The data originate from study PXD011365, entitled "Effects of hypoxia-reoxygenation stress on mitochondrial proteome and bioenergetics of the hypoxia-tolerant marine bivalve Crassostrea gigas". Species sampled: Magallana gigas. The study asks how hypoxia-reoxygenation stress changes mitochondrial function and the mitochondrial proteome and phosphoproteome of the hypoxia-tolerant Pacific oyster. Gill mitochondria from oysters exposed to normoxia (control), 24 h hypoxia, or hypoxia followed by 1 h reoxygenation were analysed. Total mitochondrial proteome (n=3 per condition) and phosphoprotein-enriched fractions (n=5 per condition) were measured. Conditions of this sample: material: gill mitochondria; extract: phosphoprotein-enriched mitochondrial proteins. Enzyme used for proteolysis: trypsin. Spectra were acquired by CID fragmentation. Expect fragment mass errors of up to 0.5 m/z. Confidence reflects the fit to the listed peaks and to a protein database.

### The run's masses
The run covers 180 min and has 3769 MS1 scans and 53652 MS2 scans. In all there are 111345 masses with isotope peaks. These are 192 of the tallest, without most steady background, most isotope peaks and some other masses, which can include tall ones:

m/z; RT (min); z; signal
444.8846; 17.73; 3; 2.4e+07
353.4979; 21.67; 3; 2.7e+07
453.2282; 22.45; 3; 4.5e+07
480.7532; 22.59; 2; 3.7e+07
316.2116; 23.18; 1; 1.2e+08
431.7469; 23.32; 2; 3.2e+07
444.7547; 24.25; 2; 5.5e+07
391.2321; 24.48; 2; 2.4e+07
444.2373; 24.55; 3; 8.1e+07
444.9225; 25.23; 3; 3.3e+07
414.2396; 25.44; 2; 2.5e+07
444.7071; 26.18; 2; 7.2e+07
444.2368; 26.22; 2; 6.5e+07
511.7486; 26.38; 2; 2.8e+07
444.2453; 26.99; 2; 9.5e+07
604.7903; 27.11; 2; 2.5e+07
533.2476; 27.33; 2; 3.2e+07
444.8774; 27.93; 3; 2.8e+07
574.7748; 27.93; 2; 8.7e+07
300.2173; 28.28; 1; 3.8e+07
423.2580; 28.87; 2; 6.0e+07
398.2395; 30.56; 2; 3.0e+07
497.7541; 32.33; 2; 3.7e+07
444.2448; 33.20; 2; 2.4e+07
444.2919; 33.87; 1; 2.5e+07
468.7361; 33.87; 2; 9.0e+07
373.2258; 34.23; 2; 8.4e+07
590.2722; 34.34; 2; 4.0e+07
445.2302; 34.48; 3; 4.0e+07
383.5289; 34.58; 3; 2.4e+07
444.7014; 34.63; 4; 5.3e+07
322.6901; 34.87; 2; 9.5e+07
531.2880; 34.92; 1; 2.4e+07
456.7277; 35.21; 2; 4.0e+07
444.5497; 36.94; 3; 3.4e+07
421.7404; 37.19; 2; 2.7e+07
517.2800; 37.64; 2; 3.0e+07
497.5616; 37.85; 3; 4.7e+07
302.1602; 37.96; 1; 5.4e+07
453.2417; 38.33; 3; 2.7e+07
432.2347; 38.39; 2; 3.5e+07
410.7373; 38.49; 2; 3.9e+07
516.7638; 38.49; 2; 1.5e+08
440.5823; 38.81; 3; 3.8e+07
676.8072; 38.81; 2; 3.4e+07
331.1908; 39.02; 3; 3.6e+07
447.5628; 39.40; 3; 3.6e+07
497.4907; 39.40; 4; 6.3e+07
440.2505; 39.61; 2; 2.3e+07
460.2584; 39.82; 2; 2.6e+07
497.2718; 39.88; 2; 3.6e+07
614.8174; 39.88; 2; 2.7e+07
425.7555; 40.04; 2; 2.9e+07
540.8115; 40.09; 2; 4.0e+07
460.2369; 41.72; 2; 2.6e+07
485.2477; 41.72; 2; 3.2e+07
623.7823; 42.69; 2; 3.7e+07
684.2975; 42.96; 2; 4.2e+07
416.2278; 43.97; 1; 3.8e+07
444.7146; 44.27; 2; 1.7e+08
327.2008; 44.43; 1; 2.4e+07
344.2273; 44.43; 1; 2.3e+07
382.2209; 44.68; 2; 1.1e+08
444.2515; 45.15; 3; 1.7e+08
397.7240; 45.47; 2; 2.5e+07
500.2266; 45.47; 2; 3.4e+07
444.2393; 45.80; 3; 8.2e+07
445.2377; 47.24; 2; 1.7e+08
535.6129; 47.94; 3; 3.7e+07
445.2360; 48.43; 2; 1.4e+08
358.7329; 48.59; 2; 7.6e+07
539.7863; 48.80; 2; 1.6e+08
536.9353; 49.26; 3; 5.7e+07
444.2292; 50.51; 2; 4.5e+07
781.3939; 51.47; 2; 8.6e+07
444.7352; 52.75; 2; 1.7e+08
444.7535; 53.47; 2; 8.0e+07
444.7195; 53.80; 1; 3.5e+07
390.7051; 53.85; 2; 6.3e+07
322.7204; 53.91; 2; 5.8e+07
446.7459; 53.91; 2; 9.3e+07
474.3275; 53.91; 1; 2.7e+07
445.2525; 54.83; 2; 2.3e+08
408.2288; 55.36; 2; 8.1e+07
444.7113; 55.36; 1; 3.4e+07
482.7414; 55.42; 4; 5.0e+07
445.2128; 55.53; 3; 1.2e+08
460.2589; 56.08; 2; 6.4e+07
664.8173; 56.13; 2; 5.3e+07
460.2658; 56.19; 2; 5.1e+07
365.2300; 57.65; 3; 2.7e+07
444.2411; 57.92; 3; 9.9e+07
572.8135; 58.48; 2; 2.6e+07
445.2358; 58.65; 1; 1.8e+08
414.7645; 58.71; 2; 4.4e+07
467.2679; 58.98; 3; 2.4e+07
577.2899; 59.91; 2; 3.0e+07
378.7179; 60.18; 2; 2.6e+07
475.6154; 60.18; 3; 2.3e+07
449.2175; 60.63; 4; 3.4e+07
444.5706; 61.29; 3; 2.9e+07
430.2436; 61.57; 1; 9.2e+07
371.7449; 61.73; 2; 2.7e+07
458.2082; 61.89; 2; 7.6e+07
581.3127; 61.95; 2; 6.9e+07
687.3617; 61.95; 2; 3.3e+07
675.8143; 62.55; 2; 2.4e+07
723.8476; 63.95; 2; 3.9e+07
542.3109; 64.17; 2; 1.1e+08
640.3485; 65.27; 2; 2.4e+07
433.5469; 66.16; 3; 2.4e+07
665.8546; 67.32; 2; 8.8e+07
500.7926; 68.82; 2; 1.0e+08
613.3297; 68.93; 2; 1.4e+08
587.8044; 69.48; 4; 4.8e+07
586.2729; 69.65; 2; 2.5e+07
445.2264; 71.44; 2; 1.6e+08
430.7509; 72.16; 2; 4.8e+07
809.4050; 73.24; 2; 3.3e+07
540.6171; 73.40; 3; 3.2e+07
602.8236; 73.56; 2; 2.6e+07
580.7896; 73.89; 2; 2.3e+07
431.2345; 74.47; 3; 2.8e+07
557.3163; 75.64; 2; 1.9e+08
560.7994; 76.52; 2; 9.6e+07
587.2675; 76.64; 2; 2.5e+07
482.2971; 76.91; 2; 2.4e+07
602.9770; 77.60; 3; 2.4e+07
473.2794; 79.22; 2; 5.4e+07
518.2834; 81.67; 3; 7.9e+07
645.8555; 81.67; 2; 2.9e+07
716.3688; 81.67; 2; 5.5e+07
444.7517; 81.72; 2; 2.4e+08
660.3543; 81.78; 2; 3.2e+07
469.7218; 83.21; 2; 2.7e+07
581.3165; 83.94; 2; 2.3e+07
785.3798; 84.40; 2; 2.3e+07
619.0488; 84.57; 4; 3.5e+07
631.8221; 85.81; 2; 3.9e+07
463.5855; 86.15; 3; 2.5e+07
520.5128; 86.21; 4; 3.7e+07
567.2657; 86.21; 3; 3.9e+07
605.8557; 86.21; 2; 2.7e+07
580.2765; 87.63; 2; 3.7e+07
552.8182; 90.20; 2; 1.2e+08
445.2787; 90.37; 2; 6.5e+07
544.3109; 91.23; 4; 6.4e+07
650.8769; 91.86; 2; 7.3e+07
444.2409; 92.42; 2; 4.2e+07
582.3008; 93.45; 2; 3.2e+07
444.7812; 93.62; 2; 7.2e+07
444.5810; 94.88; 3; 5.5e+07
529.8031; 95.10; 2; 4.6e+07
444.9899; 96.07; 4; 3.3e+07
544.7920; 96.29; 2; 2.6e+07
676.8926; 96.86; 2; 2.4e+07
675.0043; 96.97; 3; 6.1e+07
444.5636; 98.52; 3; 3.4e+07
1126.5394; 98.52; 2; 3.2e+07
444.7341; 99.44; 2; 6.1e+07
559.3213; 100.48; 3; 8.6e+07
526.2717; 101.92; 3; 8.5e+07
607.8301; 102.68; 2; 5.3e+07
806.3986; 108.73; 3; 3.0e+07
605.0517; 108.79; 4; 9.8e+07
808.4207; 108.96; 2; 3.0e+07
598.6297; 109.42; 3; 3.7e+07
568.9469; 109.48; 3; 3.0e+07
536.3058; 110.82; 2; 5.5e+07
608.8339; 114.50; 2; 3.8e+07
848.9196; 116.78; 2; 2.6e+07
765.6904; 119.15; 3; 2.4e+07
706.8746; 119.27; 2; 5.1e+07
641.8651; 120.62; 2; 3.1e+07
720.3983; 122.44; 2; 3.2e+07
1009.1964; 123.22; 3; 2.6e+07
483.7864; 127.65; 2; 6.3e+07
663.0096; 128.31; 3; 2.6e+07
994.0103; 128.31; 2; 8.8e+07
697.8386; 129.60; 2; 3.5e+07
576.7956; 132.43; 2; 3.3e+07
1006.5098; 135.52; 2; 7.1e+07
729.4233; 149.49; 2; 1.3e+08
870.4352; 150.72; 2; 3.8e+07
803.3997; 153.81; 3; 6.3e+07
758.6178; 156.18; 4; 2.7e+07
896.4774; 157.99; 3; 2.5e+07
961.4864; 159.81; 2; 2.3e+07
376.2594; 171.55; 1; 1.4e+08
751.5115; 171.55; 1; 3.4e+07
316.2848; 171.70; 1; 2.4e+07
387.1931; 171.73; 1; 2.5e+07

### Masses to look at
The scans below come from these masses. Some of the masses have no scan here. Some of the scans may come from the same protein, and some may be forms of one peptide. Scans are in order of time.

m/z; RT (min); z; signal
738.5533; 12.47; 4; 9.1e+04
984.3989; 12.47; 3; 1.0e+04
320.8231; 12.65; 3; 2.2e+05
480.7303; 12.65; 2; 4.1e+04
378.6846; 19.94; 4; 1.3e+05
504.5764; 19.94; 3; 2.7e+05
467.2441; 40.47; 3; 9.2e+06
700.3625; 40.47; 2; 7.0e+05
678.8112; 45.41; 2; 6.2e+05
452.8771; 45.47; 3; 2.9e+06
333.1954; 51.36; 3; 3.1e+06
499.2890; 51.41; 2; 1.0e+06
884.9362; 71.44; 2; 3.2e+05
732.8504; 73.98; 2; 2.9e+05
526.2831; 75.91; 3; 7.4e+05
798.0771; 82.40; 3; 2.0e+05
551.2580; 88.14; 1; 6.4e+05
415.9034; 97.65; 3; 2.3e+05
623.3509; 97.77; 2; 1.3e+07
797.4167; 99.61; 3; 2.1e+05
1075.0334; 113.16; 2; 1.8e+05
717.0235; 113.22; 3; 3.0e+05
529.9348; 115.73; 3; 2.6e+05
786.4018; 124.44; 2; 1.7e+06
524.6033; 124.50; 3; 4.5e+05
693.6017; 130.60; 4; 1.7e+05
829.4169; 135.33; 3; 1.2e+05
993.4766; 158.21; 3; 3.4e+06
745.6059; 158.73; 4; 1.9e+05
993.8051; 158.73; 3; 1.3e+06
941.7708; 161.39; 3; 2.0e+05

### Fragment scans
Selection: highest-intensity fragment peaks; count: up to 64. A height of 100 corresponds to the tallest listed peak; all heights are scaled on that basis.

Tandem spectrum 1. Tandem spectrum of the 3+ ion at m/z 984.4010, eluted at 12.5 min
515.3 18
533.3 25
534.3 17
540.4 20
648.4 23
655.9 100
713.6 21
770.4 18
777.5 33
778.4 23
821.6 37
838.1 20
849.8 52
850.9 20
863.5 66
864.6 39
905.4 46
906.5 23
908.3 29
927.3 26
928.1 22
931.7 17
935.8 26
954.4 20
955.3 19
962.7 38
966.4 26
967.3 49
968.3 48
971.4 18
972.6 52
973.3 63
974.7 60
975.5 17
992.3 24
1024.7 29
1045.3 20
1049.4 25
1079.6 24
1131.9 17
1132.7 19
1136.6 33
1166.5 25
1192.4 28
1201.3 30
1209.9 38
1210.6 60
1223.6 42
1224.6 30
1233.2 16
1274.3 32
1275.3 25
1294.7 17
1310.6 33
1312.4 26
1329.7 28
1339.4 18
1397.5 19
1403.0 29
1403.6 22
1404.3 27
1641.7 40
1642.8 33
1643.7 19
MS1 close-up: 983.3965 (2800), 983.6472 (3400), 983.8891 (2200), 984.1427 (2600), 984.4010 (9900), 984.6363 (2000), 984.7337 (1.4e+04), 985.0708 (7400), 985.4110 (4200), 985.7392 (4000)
Peak annotations: 533.3 -> y4 | 648.4 -> y5 | 863.5 -> y7 | 540.4 -> y9++ | 1166.5 -> y10 | 713.6 -> y13++ | 908.3 -> y17++ | 1131.9 -> y22++ | 1274.3 -> y24++ | 849.8 -> y24+++ | 905.4 -> b8 | 1049.4 -> b10 | 1136.6 -> b11 | 1397.5 -> b14 | 1045.3 -> b21++ | 1209.9 -> b24++ | 1403.0 -> b27++ | 515.3 -> y4-H2O | 1329.7 -> b26-H2O++ | 655.9 -> b13++ or y12++ | 821.6 -> y15++ or b16++ | 975.5 -> y8-NH3 or b9-NH3 | 992.3 -> b9 or y8 | 1079.6 -> y9 or b22-H2O++ | 1223.6 -> y11 or b12 | 1310.6 -> y12 or b13 | 1641.7 -> b16 or y15 | 864.6 -> y7 M+1 | 906.5 -> b8 M+1
Interpretation: MSADRESQSGSSSSEDSGSSESKDEQEK (99%)
Protein: Stress-70 protein, mitochondrial (CGI_10016162, K1P9D0, Magallana gigas)

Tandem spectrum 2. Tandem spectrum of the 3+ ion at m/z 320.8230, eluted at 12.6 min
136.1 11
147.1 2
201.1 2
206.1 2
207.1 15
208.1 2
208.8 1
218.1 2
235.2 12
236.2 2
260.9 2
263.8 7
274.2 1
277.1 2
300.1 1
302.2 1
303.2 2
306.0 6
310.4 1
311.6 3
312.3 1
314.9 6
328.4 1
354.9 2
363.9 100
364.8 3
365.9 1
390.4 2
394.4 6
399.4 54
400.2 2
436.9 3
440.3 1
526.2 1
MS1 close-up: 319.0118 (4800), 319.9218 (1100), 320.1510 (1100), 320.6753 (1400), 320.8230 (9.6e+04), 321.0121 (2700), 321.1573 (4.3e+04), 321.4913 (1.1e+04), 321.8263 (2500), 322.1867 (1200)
Peak annotations: 206.1 -> y3++ | 263.8 -> y4++ | 363.9 -> y6++ | 399.4 -> y7++ | 235.2 -> b2 | 306.0 -> b3 | 207.1 -> a2 | 314.9 -> parent-H2O+++ | 136.1 -> immonium Y
Interpretation: YAAEDHVR (99%)
Protein: Stress-70 protein, mitochondrial (CGI_10016162, K1P9D0, Magallana gigas)

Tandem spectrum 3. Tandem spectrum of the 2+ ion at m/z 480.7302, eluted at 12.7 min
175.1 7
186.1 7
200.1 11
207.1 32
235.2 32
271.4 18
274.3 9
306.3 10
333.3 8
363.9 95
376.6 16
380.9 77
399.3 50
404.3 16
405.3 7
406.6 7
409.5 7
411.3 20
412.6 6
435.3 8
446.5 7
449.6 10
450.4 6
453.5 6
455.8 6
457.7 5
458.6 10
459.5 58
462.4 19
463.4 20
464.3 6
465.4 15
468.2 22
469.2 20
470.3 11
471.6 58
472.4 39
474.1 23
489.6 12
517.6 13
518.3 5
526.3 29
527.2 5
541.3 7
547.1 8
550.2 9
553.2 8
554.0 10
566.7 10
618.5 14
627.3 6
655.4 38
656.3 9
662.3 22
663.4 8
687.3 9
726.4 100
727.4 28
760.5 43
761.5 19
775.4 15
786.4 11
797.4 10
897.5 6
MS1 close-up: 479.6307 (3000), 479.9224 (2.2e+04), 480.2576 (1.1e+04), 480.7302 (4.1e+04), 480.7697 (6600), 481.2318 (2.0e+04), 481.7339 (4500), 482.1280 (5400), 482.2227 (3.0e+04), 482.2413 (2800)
Same neutral mass as scan 2, at another charge and at about the same time. The peaks in common include that scan's b2, b3, y6++ and y7++.
Peak annotations: 175.1 -> y1 | 274.3 -> y2 | 411.3 -> y3 | 526.3 -> y4 | 655.4 -> y5 | 726.4 -> y6 | 363.9 -> y6++ | 797.4 -> y7 | 399.3 -> y7++ | 235.2 -> b2 | 306.3 -> b3 | 435.3 -> b4 | 550.2 -> b5 | 687.3 -> b6 | 786.4 -> b7 | 207.1 -> a2 | 471.6 -> parent-H2O++ | 527.2 -> y4 M+1 | 656.3 -> y5 M+1 | 727.4 -> y6 M+1
Interpretation: YAAEDHVR (99%)
Protein: Stress-70 protein, mitochondrial (CGI_10016162, K1P9D0, Magallana gigas)

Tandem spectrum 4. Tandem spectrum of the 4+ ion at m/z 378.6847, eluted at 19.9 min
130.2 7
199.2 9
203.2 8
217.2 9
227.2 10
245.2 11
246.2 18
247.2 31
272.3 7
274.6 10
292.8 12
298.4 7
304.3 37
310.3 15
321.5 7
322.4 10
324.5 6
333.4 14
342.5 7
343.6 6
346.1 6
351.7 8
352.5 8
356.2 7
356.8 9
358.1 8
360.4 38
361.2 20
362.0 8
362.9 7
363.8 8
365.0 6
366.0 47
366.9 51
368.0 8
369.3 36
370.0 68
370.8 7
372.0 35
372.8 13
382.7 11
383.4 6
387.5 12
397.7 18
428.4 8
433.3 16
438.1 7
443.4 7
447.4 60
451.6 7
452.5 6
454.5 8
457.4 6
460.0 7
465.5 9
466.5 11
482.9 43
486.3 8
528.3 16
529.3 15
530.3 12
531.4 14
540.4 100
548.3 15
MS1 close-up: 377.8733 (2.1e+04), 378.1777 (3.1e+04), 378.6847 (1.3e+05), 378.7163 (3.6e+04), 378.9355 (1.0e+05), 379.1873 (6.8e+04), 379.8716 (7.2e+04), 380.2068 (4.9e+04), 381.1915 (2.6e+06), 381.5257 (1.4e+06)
Peak annotations: 333.4 -> y5++ | 382.7 -> y6++ | 447.4 -> y7++ | 482.9 -> y8++ | 540.4 -> y9++ | 304.3 -> b2 | 433.3 -> b3 | 217.2 -> b3++ | 548.3 -> b4 | 310.3 -> b5++ | 130.2 -> y1-NH3 | 531.4 -> b4-NH3 or y9-H2O++
Interpretation: RFEDAEVQKDM[+15.9949]K (95%)
Protein: Stress-70 protein, mitochondrial (CGI_10016162, K1P9D0, Magallana gigas)

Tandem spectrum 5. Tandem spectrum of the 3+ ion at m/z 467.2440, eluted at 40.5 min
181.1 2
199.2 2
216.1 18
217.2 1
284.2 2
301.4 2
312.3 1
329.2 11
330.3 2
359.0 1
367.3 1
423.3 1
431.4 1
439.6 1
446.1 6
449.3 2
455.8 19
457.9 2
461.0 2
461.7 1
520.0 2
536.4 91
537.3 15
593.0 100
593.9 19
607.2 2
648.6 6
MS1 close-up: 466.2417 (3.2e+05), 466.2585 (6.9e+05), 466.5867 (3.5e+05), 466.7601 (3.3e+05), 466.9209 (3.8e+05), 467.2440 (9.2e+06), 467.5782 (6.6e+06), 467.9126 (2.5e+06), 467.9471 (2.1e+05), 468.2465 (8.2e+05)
Peak annotations: 536.4 -> y9++ | 593.0 -> y10++ | 216.1 -> b2 | 329.2 -> b3 | 199.2 -> b2-NH3
Interpretation: SQLPEEDANKLR (90%)
Protein: Stress-70 protein, mitochondrial (CGI_10016162, K1P9D0, Magallana gigas)

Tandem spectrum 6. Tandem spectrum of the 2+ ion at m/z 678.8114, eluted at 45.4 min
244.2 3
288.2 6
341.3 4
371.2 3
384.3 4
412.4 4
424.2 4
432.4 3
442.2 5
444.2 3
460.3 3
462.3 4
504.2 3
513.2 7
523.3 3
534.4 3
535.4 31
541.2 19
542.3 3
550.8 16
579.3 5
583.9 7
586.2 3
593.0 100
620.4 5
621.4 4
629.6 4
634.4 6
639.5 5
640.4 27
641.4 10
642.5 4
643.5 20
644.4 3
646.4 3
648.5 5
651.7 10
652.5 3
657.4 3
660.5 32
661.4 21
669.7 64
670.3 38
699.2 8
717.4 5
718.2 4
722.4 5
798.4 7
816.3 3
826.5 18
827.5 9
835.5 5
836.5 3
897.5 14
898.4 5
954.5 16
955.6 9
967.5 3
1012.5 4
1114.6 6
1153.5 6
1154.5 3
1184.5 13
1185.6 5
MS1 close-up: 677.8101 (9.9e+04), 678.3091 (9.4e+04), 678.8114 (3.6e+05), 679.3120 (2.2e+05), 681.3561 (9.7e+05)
Peak annotations: 341.3 -> y3 | 412.4 -> y4 | 541.2 -> y5 | 640.4 -> y6 | 826.5 -> y7 | 897.5 -> y8 | 1012.5 -> y9 | 535.4 -> y10++ | 1184.5 -> y11 | 593.0 -> y11++ | 643.5 -> y12++ | 288.2 -> b3 | 460.3 -> b5 | 717.4 -> b7 | 816.3 -> b8 | 1153.5 -> b11 | 523.3 -> y5-H2O | 442.2 -> b5-H2O | 513.2 -> b6-H2O | 699.2 -> b7-H2O | 798.4 -> b8-H2O | 669.7 -> parent-H2O++ | 542.3 -> y5 M+1 | 641.4 -> y6 M+1 | 827.5 -> y7 M+1 | 898.4 -> y8 M+1 | 1154.5 -> b11 M+1 | 1185.6 -> y11 M+1
Interpretation: ATN[+0.9840]GDAWVEAHGK (99%)
Protein: Stress-70 protein, mitochondrial (CGI_10016162, K1P9D0, Magallana gigas)

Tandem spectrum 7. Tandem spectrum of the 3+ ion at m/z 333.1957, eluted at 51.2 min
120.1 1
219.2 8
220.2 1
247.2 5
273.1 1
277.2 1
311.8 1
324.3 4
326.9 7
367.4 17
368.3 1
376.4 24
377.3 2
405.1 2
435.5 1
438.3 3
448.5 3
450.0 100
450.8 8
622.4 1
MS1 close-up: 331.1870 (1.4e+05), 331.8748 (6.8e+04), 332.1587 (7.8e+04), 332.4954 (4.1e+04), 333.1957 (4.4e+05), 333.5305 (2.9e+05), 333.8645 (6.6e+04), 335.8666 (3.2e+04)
Peak annotations: 438.3 -> y3 | 622.4 -> y5 | 450.0 -> y7++ | 247.2 -> b2 | 367.4 -> y6-H2O++ | 219.2 -> a2 | 376.4 -> y6++ or b3
Interpretation: VFELAYKK (98%)
Protein: Stress-70 protein, mitochondrial (CGI_10016162, K1P9D0, Magallana gigas)

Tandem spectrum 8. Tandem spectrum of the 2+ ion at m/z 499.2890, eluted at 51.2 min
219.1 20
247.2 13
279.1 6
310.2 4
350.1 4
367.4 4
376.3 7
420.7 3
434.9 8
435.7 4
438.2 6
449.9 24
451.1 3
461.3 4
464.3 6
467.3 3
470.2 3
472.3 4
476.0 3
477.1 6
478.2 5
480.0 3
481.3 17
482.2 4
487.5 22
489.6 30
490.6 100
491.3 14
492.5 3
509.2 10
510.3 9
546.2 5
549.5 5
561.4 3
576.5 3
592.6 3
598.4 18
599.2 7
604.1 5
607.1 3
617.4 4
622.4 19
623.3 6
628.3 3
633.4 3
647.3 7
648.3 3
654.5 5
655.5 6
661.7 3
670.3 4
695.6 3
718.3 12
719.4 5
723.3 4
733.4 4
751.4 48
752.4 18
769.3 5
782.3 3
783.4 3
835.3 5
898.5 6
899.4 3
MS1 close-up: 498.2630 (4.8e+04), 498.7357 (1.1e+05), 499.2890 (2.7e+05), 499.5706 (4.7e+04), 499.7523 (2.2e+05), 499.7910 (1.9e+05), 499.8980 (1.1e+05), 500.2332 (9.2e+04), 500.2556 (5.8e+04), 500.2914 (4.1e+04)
The same neutral mass as scan 7, at another charge and at about the same time. Recurring here: that scan's b2, y3, y5 and y7++.
Peak annotations: 438.2 -> y3 | 509.2 -> y4 | 622.4 -> y5 | 751.4 -> y6 | 898.5 -> y7 | 449.9 -> y7++ | 247.2 -> b2 | 723.3 -> b6 | 733.4 -> y6-H2O | 219.1 -> a2 | 490.6 -> parent-H2O++ | 623.3 -> y5 M+1 | 752.4 -> y6 M+1 | 899.4 -> y7 M+1
Interpretation: VFELAYKK (99%)
Protein: Stress-70 protein, mitochondrial (CGI_10016162, K1P9D0, Magallana gigas)

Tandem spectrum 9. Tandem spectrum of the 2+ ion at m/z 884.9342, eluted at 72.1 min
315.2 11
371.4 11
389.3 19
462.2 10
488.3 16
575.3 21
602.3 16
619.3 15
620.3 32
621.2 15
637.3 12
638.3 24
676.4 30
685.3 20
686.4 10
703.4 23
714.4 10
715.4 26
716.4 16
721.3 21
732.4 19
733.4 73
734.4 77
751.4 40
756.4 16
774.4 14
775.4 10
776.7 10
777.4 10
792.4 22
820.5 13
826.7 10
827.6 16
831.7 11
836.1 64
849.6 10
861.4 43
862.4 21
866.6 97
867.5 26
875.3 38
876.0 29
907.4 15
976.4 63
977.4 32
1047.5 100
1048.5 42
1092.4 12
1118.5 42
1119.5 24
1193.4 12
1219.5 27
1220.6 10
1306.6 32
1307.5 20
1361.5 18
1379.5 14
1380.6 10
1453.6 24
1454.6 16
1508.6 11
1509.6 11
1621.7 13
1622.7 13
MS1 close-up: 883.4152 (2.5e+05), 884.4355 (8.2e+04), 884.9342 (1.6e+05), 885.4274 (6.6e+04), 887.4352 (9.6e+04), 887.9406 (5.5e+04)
Peak annotations: 389.3 -> y3 | 488.3 -> y4 | 575.3 -> y5 | 676.4 -> y6 | 861.4 -> y8 | 976.4 -> y9 | 1047.5 -> y10 | 1118.5 -> y11 | 1219.5 -> y12 | 1306.6 -> y13 | 1453.6 -> y14 | 315.2 -> b3 | 462.2 -> b4 | 721.3 -> b7 | 792.4 -> b8 | 907.4 -> b9 | 1092.4 -> b11 | 1193.4 -> b12 | 1379.5 -> b14 | 1508.6 -> b15 | 1621.7 -> b16 | 703.4 -> b7-H2O | 774.4 -> b8-H2O | 1361.5 -> b14-H2O | 875.3 -> parent-H2O++ | 862.4 -> y8 M+1 | 977.4 -> y9 M+1 | 1048.5 -> y10 M+1 | 1119.5 -> y11 M+1 | 1220.6 -> y12 M+1 | 1307.5 -> y13 M+1 | 1380.6 -> b14 M+1 | 1454.6 -> y14 M+1 | 1509.6 -> b15 M+1 | 1622.7 -> b16 M+1
Interpretation: SQVFSTAADGQTSVEIK with an M+1 precursor (90%)
Protein: Stress-70 protein, mitochondrial (CGI_10016162, K1P9D0, Magallana gigas)

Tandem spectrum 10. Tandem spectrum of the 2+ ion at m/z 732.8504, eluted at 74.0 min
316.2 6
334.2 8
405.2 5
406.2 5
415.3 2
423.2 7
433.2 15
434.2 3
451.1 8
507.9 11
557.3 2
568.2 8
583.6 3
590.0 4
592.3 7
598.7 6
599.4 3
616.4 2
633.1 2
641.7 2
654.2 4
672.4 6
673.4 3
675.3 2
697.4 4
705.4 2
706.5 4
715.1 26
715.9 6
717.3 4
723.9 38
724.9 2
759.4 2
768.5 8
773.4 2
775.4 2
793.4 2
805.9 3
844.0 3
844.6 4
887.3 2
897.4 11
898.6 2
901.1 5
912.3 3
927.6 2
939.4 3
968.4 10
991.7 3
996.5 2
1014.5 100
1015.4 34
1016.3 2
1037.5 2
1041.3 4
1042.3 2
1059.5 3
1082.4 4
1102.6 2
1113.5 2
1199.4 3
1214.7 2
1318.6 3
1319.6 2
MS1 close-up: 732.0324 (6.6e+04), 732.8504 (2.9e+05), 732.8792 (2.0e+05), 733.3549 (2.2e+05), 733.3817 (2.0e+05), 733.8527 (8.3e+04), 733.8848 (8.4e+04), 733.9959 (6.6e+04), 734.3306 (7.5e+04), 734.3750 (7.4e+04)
Peak annotations: 406.2 -> y4 | 654.2 -> y6 | 768.5 -> y7 | 897.4 -> y8 | 968.4 -> y9 | 592.3 -> y11++ | 568.2 -> b6 | 697.4 -> b7 | 912.3 -> b9 | 1059.5 -> b10 | 1318.6 -> b13 | 793.4 -> b8-H2O | 723.9 -> parent-H2O++ | 898.6 -> y8 M+1 | 1319.6 -> b13 M+1
Interpretation: [-17.0265]-QAVTNAENTFSATK (99%)
Protein: Stress-70 protein, mitochondrial (CGI_10016162, K1P9D0, Magallana gigas)

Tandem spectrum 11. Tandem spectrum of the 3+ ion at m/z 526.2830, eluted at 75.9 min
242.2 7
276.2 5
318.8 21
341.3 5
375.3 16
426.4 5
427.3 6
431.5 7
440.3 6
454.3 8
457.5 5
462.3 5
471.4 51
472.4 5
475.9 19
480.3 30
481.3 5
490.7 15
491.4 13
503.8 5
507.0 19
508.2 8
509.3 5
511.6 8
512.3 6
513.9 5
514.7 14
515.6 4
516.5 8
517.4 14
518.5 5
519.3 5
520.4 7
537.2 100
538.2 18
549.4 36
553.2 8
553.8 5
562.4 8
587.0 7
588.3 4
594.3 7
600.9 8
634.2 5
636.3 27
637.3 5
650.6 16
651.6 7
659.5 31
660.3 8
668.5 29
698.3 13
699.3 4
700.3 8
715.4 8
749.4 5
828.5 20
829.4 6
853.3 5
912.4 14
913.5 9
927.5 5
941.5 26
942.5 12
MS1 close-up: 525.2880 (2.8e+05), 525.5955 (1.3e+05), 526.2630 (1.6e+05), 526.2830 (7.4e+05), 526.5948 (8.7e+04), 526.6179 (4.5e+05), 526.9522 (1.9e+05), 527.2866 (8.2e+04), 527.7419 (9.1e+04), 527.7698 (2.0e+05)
Peak annotations: 276.2 -> y2 | 480.3 -> y4 | 537.2 -> y5 | 636.3 -> y6 | 318.8 -> y6++ | 749.4 -> y7 | 375.3 -> y7++ | 715.4 -> b7 | 828.5 -> b8 | 941.5 -> b9 | 471.4 -> b9++ | 549.4 -> b11++ | 698.3 -> b7-NH3 | 588.3 -> a6 | 538.2 -> y5 M+1 | 637.3 -> y6 M+1 | 699.3 -> b7-NH3 M+1 | 829.4 -> b8 M+1 | 942.5 -> b9 M+1
Interpretation: KSDIGDVILVGGM[+15.9949]TR (99%)
Protein: Stress-70 protein, mitochondrial (CGI_10016162, K1P9D0, Magallana gigas)

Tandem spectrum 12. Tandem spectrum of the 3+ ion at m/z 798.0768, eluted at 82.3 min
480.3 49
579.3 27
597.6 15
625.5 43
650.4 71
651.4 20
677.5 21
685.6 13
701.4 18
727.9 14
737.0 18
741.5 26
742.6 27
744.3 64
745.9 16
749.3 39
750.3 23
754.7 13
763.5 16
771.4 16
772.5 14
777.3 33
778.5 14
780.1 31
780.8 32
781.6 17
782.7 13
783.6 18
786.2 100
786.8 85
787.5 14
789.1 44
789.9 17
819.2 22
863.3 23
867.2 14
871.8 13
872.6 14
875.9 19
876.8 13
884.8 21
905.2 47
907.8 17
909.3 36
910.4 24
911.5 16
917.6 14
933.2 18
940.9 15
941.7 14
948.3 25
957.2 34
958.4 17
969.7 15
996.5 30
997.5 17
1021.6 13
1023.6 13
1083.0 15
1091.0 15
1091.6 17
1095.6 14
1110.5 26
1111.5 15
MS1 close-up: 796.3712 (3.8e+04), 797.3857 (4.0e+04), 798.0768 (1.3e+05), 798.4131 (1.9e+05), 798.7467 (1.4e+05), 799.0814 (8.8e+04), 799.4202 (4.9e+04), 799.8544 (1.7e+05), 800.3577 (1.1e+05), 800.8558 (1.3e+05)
Peak annotations: 480.3 -> y4 | 579.3 -> y5 | 650.4 -> y6 | 749.3 -> y7 | 909.3 -> y8 | 996.5 -> y9 | 1110.5 -> y10 | 685.6 -> y13++ | 1083.0 -> y21++ | 625.5 -> b6 | 1023.6 -> b10 | 742.6 -> b15++ | 907.8 -> b18++ | 957.2 -> b19++ | 651.4 -> y6 M+1 | 750.3 -> y7 M+1 | 910.4 -> y8 M+1 | 997.5 -> y9 M+1 | 1111.5 -> y10 M+1
Interpretation: VKGQVIGIDLGTTNSC[+57.0215]VAVM[+15.9949]EGK (99%)
Protein: Stress-70 protein, mitochondrial (CGI_10016162, K1P9D0, Magallana gigas)

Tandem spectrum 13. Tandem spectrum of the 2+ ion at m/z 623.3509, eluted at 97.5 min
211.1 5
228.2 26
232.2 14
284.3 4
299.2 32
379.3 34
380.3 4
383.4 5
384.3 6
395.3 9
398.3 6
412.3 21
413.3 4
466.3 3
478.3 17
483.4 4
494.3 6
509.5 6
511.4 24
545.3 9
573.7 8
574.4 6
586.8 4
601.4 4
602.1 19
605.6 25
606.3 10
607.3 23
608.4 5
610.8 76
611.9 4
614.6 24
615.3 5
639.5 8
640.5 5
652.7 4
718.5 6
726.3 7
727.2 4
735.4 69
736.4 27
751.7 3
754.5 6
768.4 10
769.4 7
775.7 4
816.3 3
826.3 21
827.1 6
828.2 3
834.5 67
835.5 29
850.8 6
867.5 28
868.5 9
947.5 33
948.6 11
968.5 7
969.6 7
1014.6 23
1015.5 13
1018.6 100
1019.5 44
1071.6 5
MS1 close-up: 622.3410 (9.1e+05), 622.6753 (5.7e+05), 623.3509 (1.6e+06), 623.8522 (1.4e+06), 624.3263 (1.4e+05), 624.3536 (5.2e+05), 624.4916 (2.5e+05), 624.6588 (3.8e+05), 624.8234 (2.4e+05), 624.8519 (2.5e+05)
Peak annotations: 232.2 -> y2 | 379.3 -> y3 | 478.3 -> y4 | 607.3 -> y5 | 735.4 -> y6 | 834.5 -> y7 | 947.5 -> y8 | 1018.6 -> y9 | 228.2 -> b2 | 299.2 -> b3 | 412.3 -> b4 | 511.4 -> b5 | 639.5 -> b6 | 768.4 -> b7 | 867.5 -> b8 | 1014.6 -> b9 | 1071.6 -> b10 | 718.5 -> y6-NH3 | 211.1 -> b2-NH3 | 395.3 -> b4-NH3 | 494.3 -> b5-NH3 | 384.3 -> a4 | 483.4 -> a5 | 614.6 -> parent-H2O++ | 380.3 -> y3 M+1 | 413.3 -> b4 M+1 | 608.4 -> y5 M+1 | 736.4 -> y6 M+1 | 769.4 -> b7 M+1 | 835.5 -> y7 M+1 | 868.5 -> b8 M+1 | 948.6 -> y8 M+1 | 1015.5 -> b9 M+1 | 1019.5 -> y9 M+1
Interpretation: VQALVQEVFGR (99%)
Protein: Stress-70 protein, mitochondrial (CGI_10016162, K1P9D0, Magallana gigas)

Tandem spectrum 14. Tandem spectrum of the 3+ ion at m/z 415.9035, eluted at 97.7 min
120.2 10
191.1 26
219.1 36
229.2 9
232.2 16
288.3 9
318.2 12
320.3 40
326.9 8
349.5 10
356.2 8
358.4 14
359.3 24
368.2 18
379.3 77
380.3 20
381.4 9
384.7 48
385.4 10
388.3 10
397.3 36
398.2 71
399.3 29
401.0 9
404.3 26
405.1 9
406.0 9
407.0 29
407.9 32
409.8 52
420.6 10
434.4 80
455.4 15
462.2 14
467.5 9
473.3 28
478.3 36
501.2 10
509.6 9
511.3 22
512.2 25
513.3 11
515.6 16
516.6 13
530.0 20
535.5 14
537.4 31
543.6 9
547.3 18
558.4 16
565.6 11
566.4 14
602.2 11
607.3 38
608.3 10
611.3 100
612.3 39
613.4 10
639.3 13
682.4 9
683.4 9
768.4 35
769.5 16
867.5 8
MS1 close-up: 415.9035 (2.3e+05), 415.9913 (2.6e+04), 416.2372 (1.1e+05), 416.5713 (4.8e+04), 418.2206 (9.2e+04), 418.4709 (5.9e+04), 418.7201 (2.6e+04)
Same neutral mass as scan 13, at another charge and at about the same time. The peaks in common include that scan's b5, b6, b7, b8, y2, y3, y4 and y5.
Peak annotations: 232.2 -> y2 | 379.3 -> y3 | 478.3 -> y4 | 607.3 -> y5 | 368.2 -> y6++ | 511.3 -> b5 | 639.3 -> b6 | 320.3 -> b6++ | 768.4 -> b7 | 384.7 -> b7++ | 867.5 -> b8 | 434.4 -> b8++ | 120.2 -> immonium F | 380.3 -> y3 M+1 | 608.3 -> y5 M+1 | 769.5 -> b7 M+1
Interpretation: VQALVQEVFGR (98%)
Protein: Stress-70 protein, mitochondrial (CGI_10016162, K1P9D0, Magallana gigas)

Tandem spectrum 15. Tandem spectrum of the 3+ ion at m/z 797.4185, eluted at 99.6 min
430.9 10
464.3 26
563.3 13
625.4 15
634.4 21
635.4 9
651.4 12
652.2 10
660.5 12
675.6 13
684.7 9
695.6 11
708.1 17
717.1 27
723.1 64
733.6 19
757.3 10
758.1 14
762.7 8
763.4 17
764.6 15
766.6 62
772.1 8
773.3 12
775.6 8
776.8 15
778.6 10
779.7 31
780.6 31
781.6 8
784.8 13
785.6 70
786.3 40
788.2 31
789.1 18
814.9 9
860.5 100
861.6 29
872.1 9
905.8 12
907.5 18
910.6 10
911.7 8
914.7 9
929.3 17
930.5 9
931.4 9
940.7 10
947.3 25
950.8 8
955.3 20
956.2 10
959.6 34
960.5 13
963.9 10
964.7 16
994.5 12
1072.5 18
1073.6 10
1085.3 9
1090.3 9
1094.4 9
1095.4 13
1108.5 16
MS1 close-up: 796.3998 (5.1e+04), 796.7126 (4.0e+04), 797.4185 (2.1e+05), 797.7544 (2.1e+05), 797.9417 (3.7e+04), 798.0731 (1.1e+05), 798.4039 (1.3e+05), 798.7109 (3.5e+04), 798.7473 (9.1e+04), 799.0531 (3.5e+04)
Peak annotations: 464.3 -> y4 | 563.3 -> y5 | 634.4 -> y6 | 907.5 -> y8 | 994.5 -> y9 | 1108.5 -> y10 | 625.4 -> b6 | 910.6 -> b9 | 914.7 -> b18++ | 1094.4 -> b21++ | 733.6 -> y7 or b15-H2O++ | 635.4 -> y6 M+1
Interpretation: VKGQVIGIDLGTTNSC[+71.0371]VAVMEGK (75%); or something unlisted (25%)
Protein: Stress-70 protein, mitochondrial (CGI_10016162, K1P9D0, Magallana gigas), if the peptide is right

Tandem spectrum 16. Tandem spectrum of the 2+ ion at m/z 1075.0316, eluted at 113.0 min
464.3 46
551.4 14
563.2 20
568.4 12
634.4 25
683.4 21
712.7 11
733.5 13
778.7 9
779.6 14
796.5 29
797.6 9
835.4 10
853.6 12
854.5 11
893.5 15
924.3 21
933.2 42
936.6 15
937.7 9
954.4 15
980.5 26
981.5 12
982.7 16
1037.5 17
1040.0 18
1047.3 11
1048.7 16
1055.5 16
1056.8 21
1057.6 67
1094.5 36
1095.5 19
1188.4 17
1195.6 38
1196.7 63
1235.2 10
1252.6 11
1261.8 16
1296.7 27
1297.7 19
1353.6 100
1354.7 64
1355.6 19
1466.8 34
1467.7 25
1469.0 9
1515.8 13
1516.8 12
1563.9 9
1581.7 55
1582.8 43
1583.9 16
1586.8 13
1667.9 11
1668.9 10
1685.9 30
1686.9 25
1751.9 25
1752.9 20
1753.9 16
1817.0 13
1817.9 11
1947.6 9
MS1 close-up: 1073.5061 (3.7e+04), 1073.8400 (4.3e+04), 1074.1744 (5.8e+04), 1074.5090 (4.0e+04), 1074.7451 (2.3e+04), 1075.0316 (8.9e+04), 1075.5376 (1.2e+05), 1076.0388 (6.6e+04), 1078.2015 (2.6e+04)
Peak annotations: 464.3 -> y4 | 563.2 -> y5 | 634.4 -> y6 | 733.5 -> y7 | 893.5 -> y8 | 980.5 -> y9 | 1094.5 -> y10 | 1195.6 -> y11 | 1296.7 -> y12 | 1353.6 -> y13 | 1466.8 -> y14 | 1581.7 -> y15 | 1751.9 -> y17 | 933.2 -> y18++ | 982.7 -> y19++ | 568.4 -> b6 | 683.4 -> b7 | 796.5 -> b8 | 853.6 -> b9 | 954.4 -> b10 | 1515.8 -> b15 | 1586.8 -> b16 | 1685.9 -> b17 | 1817.0 -> b18 | 551.4 -> b6-NH3 | 779.6 -> b8-NH3 | 835.4 -> b9-H2O | 936.6 -> b10-H2O | 1667.9 -> b17-H2O | 1037.5 -> b11-H2O or y20-H2O++ | 797.6 -> b8 M+1 | 937.7 -> b10-H2O M+1 | 981.5 -> y9 M+1 | 1095.5 -> y10 M+1 | 1297.7 -> y12 M+1 | 1354.7 -> y13 M+1 | 1467.7 -> y14 M+1 | 1516.8 -> b15 M+1 | 1582.8 -> y15 M+1 | 1668.9 -> b17-H2O M+1 | 1686.9 -> b17 M+1 | 1752.9 -> y17 M+1 | 1817.9 -> b18 M+1
Interpretation: GQVIGIDLGTTNSC[+57.0215]VAVMEGK (99%)
Protein: Stress-70 protein, mitochondrial (CGI_10016162, K1P9D0, Magallana gigas)

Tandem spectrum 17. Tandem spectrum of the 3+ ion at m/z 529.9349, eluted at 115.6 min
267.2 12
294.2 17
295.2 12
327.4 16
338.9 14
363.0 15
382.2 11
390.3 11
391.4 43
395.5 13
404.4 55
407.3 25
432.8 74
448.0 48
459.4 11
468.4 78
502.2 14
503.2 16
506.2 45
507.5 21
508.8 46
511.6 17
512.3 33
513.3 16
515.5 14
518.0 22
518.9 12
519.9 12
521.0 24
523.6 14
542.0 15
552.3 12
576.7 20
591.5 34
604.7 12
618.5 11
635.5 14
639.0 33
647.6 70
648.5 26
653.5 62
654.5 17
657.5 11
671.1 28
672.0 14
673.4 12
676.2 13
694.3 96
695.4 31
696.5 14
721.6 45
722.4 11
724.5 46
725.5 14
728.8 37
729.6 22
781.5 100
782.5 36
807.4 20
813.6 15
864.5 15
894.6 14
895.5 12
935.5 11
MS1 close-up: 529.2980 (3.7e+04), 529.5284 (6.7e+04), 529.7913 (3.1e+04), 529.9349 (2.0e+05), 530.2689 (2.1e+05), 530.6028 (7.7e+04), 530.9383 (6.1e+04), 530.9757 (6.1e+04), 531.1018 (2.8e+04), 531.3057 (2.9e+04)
Peak annotations: 294.2 -> y2 | 407.3 -> y3 | 506.2 -> y4 | 653.5 -> y5 | 327.4 -> y5++ | 724.5 -> y6 | 781.5 -> y7 | 391.4 -> y7++ | 894.6 -> y8 | 448.0 -> y8++ | 647.6 -> y12++ | 728.8 -> y13++ | 382.2 -> b3 | 694.3 -> b6 | 807.4 -> b7 | 404.4 -> b7++ | 864.5 -> b8 | 432.8 -> b8++ | 935.5 -> b9 | 468.4 -> b9++ | 542.0 -> b10++ | 591.5 -> b11++ | 721.6 -> b13++ | 390.3 -> y3-NH3 | 635.5 -> y5-H2O | 459.4 -> b9-H2O++ | 267.2 -> a2 | 654.5 -> y5 M+1 | 695.4 -> b6 M+1 | 725.5 -> y6 M+1 | 782.5 -> y7 M+1
Interpretation: MYSPSQIGAFVLM[+15.9949]K (99%)
Protein: Stress-70 protein, mitochondrial (CGI_10016162, K1P9D0, Magallana gigas)

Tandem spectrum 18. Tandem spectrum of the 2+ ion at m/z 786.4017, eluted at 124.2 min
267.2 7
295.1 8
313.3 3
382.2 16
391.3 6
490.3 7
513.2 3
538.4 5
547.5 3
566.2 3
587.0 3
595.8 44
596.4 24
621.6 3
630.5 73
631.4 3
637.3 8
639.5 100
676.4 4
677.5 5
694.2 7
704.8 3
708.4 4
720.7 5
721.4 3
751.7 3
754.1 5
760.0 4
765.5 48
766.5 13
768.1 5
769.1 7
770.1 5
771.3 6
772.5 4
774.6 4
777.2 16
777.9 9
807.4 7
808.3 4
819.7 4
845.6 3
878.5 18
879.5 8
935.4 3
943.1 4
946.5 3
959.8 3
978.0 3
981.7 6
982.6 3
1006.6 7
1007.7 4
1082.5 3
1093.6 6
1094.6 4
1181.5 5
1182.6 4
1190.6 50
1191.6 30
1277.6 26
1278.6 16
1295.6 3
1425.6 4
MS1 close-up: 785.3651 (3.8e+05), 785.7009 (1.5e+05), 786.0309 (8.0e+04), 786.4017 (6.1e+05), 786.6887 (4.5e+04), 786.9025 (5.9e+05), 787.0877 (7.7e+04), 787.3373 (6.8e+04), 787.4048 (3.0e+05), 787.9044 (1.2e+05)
Against scan 17, the neutral mass is about 15.99 Da lighter. Shared peaks include scan 17's b3, b6, b7 and b9. Shifted by that mass: that scan's y3 to 391.3, y4 to 490.3, y5 to 637.3, y6 to 708.4, y7 to 765.5.
Peak annotations: 391.3 -> y3 | 490.3 -> y4 | 637.3 -> y5 | 708.4 -> y6 | 765.5 -> y7 | 878.5 -> y8 | 1006.6 -> y9 | 1093.6 -> y10 | 547.5 -> y10++ | 1190.6 -> y11 | 595.8 -> y11++ | 1277.6 -> y12 | 639.5 -> y12++ | 295.1 -> b2 | 382.2 -> b3 | 566.2 -> b5 | 694.2 -> b6 | 807.4 -> b7 | 935.4 -> b9 | 1082.5 -> b10 | 1181.5 -> b11 | 1425.6 -> b13 | 630.5 -> y12-H2O++ | 676.4 -> b6-H2O | 267.2 -> a2 | 777.2 -> parent-H2O++ | 766.5 -> y7 M+1 | 808.3 -> b7 M+1 | 879.5 -> y8 M+1 | 1007.7 -> y9 M+1 | 1094.6 -> y10 M+1 | 1182.6 -> b11 M+1 | 1191.6 -> y11 M+1 | 1278.6 -> y12 M+1
Interpretation: MYSPSQIGAFVLMK (99%)
Protein: Stress-70 protein, mitochondrial (CGI_10016162, K1P9D0, Magallana gigas)

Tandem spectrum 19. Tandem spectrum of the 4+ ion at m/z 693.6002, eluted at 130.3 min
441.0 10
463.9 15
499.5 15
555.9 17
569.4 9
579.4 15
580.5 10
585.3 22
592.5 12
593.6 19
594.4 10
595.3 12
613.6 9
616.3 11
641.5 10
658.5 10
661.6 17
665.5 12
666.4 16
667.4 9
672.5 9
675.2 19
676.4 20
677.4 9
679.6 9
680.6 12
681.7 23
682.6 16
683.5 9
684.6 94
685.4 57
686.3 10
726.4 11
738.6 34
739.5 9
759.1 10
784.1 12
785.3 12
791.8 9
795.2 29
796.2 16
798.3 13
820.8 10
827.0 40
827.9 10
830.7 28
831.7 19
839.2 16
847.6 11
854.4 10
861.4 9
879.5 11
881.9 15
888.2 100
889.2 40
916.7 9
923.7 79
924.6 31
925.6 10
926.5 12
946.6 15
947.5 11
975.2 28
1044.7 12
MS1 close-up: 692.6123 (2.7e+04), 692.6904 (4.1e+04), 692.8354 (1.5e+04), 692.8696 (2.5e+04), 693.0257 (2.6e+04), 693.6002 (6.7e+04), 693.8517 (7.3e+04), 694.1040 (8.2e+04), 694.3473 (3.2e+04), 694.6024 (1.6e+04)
Peak annotations: 665.5 -> y5 | 738.6 -> y12++ | 795.2 -> y13++ | 830.7 -> y14++ | 888.2 -> y15++ | 923.7 -> y16++ | 1044.7 -> y18++ | 585.3 -> b5 | 684.6 -> b6 | 798.3 -> b7 | 926.5 -> b8 | 463.9 -> b8++ | 499.5 -> b9++ | 946.6 -> b17++ | 827.0 -> b22+++ | 666.4 -> b6-H2O | 592.5 -> b11++ or y15+++ | 667.4 -> b6-H2O M+1
Interpretation: ERVEAVNQADAIIHDTESKLEEFK (99%)
Protein: Stress-70 protein, mitochondrial (CGI_10016162, K1P9D0, Magallana gigas)

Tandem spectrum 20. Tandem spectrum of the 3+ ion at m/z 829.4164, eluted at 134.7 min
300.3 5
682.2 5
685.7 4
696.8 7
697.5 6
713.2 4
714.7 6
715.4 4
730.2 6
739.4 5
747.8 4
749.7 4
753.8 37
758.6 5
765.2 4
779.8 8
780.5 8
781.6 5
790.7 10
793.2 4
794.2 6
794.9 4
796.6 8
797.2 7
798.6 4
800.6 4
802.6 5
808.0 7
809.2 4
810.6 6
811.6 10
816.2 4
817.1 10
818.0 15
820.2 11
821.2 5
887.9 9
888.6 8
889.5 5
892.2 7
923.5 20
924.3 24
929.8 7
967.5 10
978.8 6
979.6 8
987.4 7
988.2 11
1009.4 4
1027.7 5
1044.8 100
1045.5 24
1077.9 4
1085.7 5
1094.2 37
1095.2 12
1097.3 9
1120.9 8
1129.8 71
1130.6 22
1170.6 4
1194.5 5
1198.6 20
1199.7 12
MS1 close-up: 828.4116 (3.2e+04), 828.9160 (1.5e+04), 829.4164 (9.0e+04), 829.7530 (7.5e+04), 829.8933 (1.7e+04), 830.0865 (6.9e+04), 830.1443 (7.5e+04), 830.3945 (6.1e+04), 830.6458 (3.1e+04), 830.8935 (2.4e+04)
Relative to scan 19, this peptide measures about 285.14 Da lighter. Shared peaks include that scan's y15++, y16++ and y18++. Moved by the same mass: that scan's b5 to 300.3 (b3 here).
Peak annotations: 1009.4 -> y8 | 887.9 -> y15++ | 923.5 -> y16++ | 987.4 -> y17++ | 1044.8 -> y18++ | 1094.2 -> y19++ | 1129.8 -> y20++ | 753.8 -> y20+++ | 300.3 -> b3 | 739.4 -> b14++ | 1097.3 -> b20++ | 1170.6 -> b21++
Interpretation: VEAVNQADAIIHDTESKLEEFK (99%)
Protein: Stress-70 protein, mitochondrial (CGI_10016162, K1P9D0, Magallana gigas)

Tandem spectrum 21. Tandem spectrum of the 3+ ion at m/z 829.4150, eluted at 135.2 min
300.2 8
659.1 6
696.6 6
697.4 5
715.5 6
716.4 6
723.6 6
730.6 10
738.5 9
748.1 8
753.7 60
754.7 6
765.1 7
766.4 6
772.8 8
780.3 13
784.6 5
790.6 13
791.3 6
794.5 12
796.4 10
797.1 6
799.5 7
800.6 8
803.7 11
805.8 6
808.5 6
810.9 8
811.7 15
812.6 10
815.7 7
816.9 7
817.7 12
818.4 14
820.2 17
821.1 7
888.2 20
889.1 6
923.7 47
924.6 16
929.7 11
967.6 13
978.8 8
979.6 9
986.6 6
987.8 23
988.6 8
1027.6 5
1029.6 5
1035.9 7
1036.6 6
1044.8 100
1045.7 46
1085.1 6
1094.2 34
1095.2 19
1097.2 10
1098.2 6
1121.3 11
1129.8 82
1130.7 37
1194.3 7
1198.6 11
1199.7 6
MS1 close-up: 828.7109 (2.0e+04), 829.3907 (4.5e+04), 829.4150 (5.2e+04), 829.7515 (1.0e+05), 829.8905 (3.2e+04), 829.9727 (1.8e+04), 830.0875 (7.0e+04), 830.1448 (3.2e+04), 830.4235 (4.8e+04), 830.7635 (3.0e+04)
Same precursor as scan 20. Shared peaks include that scan's b20++, y15++, y16++, y17++, y18++, y19++, y20++ and y20+++.
Peak annotations: 738.5 -> y12++ | 888.2 -> y15++ | 923.7 -> y16++ | 987.8 -> y17++ | 1044.8 -> y18++ | 1094.2 -> y19++ | 1129.8 -> y20++ | 753.7 -> y20+++ | 1194.3 -> y21++ | 796.4 -> y21+++ | 300.2 -> b3 | 1097.2 -> b20++ | 730.6 -> b14-H2O++
Interpretation: VEAVNQADAIIHDTESKLEEFK (99%)
Protein: Stress-70 protein, mitochondrial (CGI_10016162, K1P9D0, Magallana gigas)

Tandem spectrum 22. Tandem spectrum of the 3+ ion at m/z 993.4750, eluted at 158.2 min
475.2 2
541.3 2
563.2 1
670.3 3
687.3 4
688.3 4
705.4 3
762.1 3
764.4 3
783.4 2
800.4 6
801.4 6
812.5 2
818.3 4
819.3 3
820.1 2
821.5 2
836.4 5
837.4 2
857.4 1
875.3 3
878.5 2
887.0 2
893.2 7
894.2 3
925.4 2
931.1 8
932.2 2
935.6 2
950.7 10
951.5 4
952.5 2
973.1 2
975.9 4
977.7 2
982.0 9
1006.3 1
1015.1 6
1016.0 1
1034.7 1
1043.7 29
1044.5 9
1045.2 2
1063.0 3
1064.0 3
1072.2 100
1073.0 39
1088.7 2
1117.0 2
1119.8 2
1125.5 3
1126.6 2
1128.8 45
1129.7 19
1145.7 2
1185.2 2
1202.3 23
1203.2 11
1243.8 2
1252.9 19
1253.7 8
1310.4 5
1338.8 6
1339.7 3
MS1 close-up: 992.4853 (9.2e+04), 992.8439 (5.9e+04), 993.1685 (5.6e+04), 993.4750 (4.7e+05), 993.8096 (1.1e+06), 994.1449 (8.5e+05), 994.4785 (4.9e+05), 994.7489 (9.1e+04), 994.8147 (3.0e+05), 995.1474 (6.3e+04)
Peak annotations: 764.4 -> y6 | 1125.5 -> y9 | 762.1 -> y13++ | 950.7 -> y16++ | 1015.1 -> y17++ | 1043.7 -> y18++ | 1072.2 -> y19++ | 1128.8 -> y20++ | 1202.3 -> y21++ | 1252.9 -> y22++ | 1310.4 -> y23++ | 475.2 -> b5 | 836.4 -> b8 | 818.3 -> b8-H2O | 875.3 -> b9-H2O | 837.4 -> b8 M+1 | 1126.6 -> y9 M+1
Interpretation: STNGDTFLGGEDFDNALVTFLANEFKR (99%)
Protein: Stress-70 protein, mitochondrial (CGI_10016162, K1P9D0, Magallana gigas)

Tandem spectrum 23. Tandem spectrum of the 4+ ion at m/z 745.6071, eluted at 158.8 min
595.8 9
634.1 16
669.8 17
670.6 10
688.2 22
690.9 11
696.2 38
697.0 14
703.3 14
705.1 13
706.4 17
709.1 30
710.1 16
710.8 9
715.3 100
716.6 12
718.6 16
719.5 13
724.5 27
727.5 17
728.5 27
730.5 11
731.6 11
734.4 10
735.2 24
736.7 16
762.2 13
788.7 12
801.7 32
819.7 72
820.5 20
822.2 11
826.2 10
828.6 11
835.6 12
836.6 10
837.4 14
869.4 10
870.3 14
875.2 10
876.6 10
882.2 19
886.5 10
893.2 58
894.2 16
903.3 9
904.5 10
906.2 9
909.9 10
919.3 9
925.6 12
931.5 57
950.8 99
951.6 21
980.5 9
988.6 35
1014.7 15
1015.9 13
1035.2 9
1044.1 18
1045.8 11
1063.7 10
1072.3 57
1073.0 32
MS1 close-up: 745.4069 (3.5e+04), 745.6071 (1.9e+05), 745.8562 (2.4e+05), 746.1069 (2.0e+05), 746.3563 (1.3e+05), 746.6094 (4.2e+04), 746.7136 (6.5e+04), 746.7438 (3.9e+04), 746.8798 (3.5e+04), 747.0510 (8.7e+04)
Against scan 22, this peptide measures about 1.00 Da heavier. Recurring here: scan 22's y13++, y16++ and y19++.
Peak annotations: 762.2 -> y13++ | 819.7 -> y14++ | 893.2 -> y15++ | 950.8 -> y16++ | 696.2 -> y18+++ | 1072.3 -> y19++ | 715.3 -> y19+++ | 931.5 -> y25+++ | 837.4 -> b8
Interpretation: STN[+0.9840]GDTFLGGEDFDNALVTFLANEFKR (85%); or something unlisted (15%)
Protein: Stress-70 protein, mitochondrial (CGI_10016162, K1P9D0, Magallana gigas)

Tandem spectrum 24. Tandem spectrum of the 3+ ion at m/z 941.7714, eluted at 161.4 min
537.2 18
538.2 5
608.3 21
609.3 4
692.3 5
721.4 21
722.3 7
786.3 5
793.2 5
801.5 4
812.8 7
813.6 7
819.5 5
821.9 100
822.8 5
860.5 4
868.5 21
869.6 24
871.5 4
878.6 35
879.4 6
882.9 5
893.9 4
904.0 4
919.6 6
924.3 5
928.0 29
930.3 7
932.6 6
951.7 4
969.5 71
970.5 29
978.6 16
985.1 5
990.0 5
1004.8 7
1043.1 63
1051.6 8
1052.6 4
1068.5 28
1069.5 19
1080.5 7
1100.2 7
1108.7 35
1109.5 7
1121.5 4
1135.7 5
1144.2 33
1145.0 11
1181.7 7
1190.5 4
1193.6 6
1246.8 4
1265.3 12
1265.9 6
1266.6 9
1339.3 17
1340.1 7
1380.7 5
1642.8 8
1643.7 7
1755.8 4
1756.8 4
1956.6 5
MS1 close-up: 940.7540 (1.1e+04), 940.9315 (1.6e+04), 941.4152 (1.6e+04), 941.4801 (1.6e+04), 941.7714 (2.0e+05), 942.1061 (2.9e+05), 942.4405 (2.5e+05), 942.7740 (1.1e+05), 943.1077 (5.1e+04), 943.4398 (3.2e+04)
Peak annotations: 537.2 -> y4 | 608.3 -> y5 | 721.4 -> y6 | 868.5 -> y7 | 969.5 -> y8 | 1068.5 -> y9 | 1181.7 -> y10 | 1080.5 -> b11 | 786.3 -> b15++ | 1642.8 -> b16 | 821.9 -> b16++ | 1755.8 -> b17 | 878.6 -> b17++ | 978.6 -> b19++ | 1108.7 -> b21++ | 1144.2 -> b22++ | 1265.3 -> b24++ | 1339.3 -> b25++ | 1051.6 -> y9-NH3 | 985.1 -> y18-H2O++ | 812.8 -> b16-H2O++ | 869.6 -> b17-H2O++ | 1043.1 -> b20-H2O++ | 928.0 -> b18++ or y16-H2O++ | 538.2 -> y4 M+1 | 609.3 -> y5 M+1 | 722.3 -> y6 M+1 | 970.5 -> y8 M+1 | 1052.6 -> y9-NH3 M+1 | 1069.5 -> y9 M+1 | 1643.7 -> b16 M+1 | 1756.8 -> b17 M+1
Interpretation: STN[+0.9840]GDTFLGGEDFDNALVTFLANEFK (75%); or something unlisted (25%)
Protein: Stress-70 protein, mitochondrial (CGI_10016162, K1P9D0, Magallana gigas), if the peptide is right

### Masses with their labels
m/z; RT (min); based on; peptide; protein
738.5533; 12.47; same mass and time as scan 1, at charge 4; MSADRESQSGSSSSEDSGSSESKDEQEK; Stress-70 protein, mitochondrial (K1P9D0)
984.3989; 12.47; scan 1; MSADRESQSGSSSSEDSGSSESKDEQEK; Stress-70 protein, mitochondrial (K1P9D0)
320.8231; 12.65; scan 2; YAAEDHVR; Stress-70 protein, mitochondrial (K1P9D0)
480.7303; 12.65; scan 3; YAAEDHVR; Stress-70 protein, mitochondrial (K1P9D0)
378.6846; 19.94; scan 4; RFEDAEVQKDM[+15.9949]K; Stress-70 protein, mitochondrial (K1P9D0)
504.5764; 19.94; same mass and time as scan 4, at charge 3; RFEDAEVQKDM[+15.9949]K; Stress-70 protein, mitochondrial (K1P9D0)
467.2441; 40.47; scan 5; SQLPEEDANKLR; Stress-70 protein, mitochondrial (K1P9D0)
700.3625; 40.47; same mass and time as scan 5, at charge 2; SQLPEEDANKLR; Stress-70 protein, mitochondrial (K1P9D0)
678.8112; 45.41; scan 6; ATN[+0.9840]GDAWVEAHGK; Stress-70 protein, mitochondrial (K1P9D0)
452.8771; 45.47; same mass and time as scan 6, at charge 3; ATN[+0.9840]GDAWVEAHGK; Stress-70 protein, mitochondrial (K1P9D0)
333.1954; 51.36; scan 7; VFELAYKK; Stress-70 protein, mitochondrial (K1P9D0)
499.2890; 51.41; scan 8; VFELAYKK; Stress-70 protein, mitochondrial (K1P9D0)
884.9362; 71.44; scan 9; SQVFSTAADGQTSVEIK with an M+1 precursor; Stress-70 protein, mitochondrial (K1P9D0)
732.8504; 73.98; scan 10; [-17.0265]-QAVTNAENTFSATK; Stress-70 protein, mitochondrial (K1P9D0)
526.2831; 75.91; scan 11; KSDIGDVILVGGM[+15.9949]TR; Stress-70 protein, mitochondrial (K1P9D0)
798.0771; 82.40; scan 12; VKGQVIGIDLGTTNSC[+57.0215]VAVM[+15.9949]EGK; Stress-70 protein, mitochondrial (K1P9D0)
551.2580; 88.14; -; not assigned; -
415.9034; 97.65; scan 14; VQALVQEVFGR; Stress-70 protein, mitochondrial (K1P9D0)
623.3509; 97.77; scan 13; VQALVQEVFGR; Stress-70 protein, mitochondrial (K1P9D0)
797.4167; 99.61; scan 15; VKGQVIGIDLGTTNSC[+71.0371]VAVMEGK (uncertain); Stress-70 protein, mitochondrial (K1P9D0), if the peptide is right
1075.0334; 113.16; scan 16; GQVIGIDLGTTNSC[+57.0215]VAVMEGK; Stress-70 protein, mitochondrial (K1P9D0)
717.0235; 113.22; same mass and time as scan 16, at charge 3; GQVIGIDLGTTNSC[+57.0215]VAVMEGK; Stress-70 protein, mitochondrial (K1P9D0)
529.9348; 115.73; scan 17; MYSPSQIGAFVLM[+15.9949]K; Stress-70 protein, mitochondrial (K1P9D0)
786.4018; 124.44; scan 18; MYSPSQIGAFVLMK; Stress-70 protein, mitochondrial (K1P9D0)
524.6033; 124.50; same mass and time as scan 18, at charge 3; MYSPSQIGAFVLMK; Stress-70 protein, mitochondrial (K1P9D0)
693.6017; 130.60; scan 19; ERVEAVNQADAIIHDTESKLEEFK; Stress-70 protein, mitochondrial (K1P9D0)
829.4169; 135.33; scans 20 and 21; VEAVNQADAIIHDTESKLEEFK; Stress-70 protein, mitochondrial (K1P9D0)
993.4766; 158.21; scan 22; STNGDTFLGGEDFDNALVTFLANEFKR; Stress-70 protein, mitochondrial (K1P9D0)
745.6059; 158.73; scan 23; STN[+0.9840]GDTFLGGEDFDNALVTFLANEFKR; Stress-70 protein, mitochondrial (K1P9D0)
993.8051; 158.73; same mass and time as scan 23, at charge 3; STN[+0.9840]GDTFLGGEDFDNALVTFLANEFKR; Stress-70 protein, mitochondrial (K1P9D0)
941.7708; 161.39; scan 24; STN[+0.9840]GDTFLGGEDFDNALVTFLANEFK (uncertain); Stress-70 protein, mitochondrial (K1P9D0), if the peptide is right

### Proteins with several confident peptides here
- Scans 1, 2, 3, 4, 5, 6, 7, 8, 9, 10, 11, 12, 13, 14, 16, 17, 18, 19, 20, 21, 22 and 23: 16 peptides of Stress-70 protein, mitochondrial (CGI_10016162, K1P9D0, Magallana gigas). These scans cover residues 67-89, 124-137, 143-154, 163-189, 282-308, 393-407, 411-421, 485-501, 584-591, 593-628 and 663-698 of its 703 residues. Scans 15 and 24 may belong here too.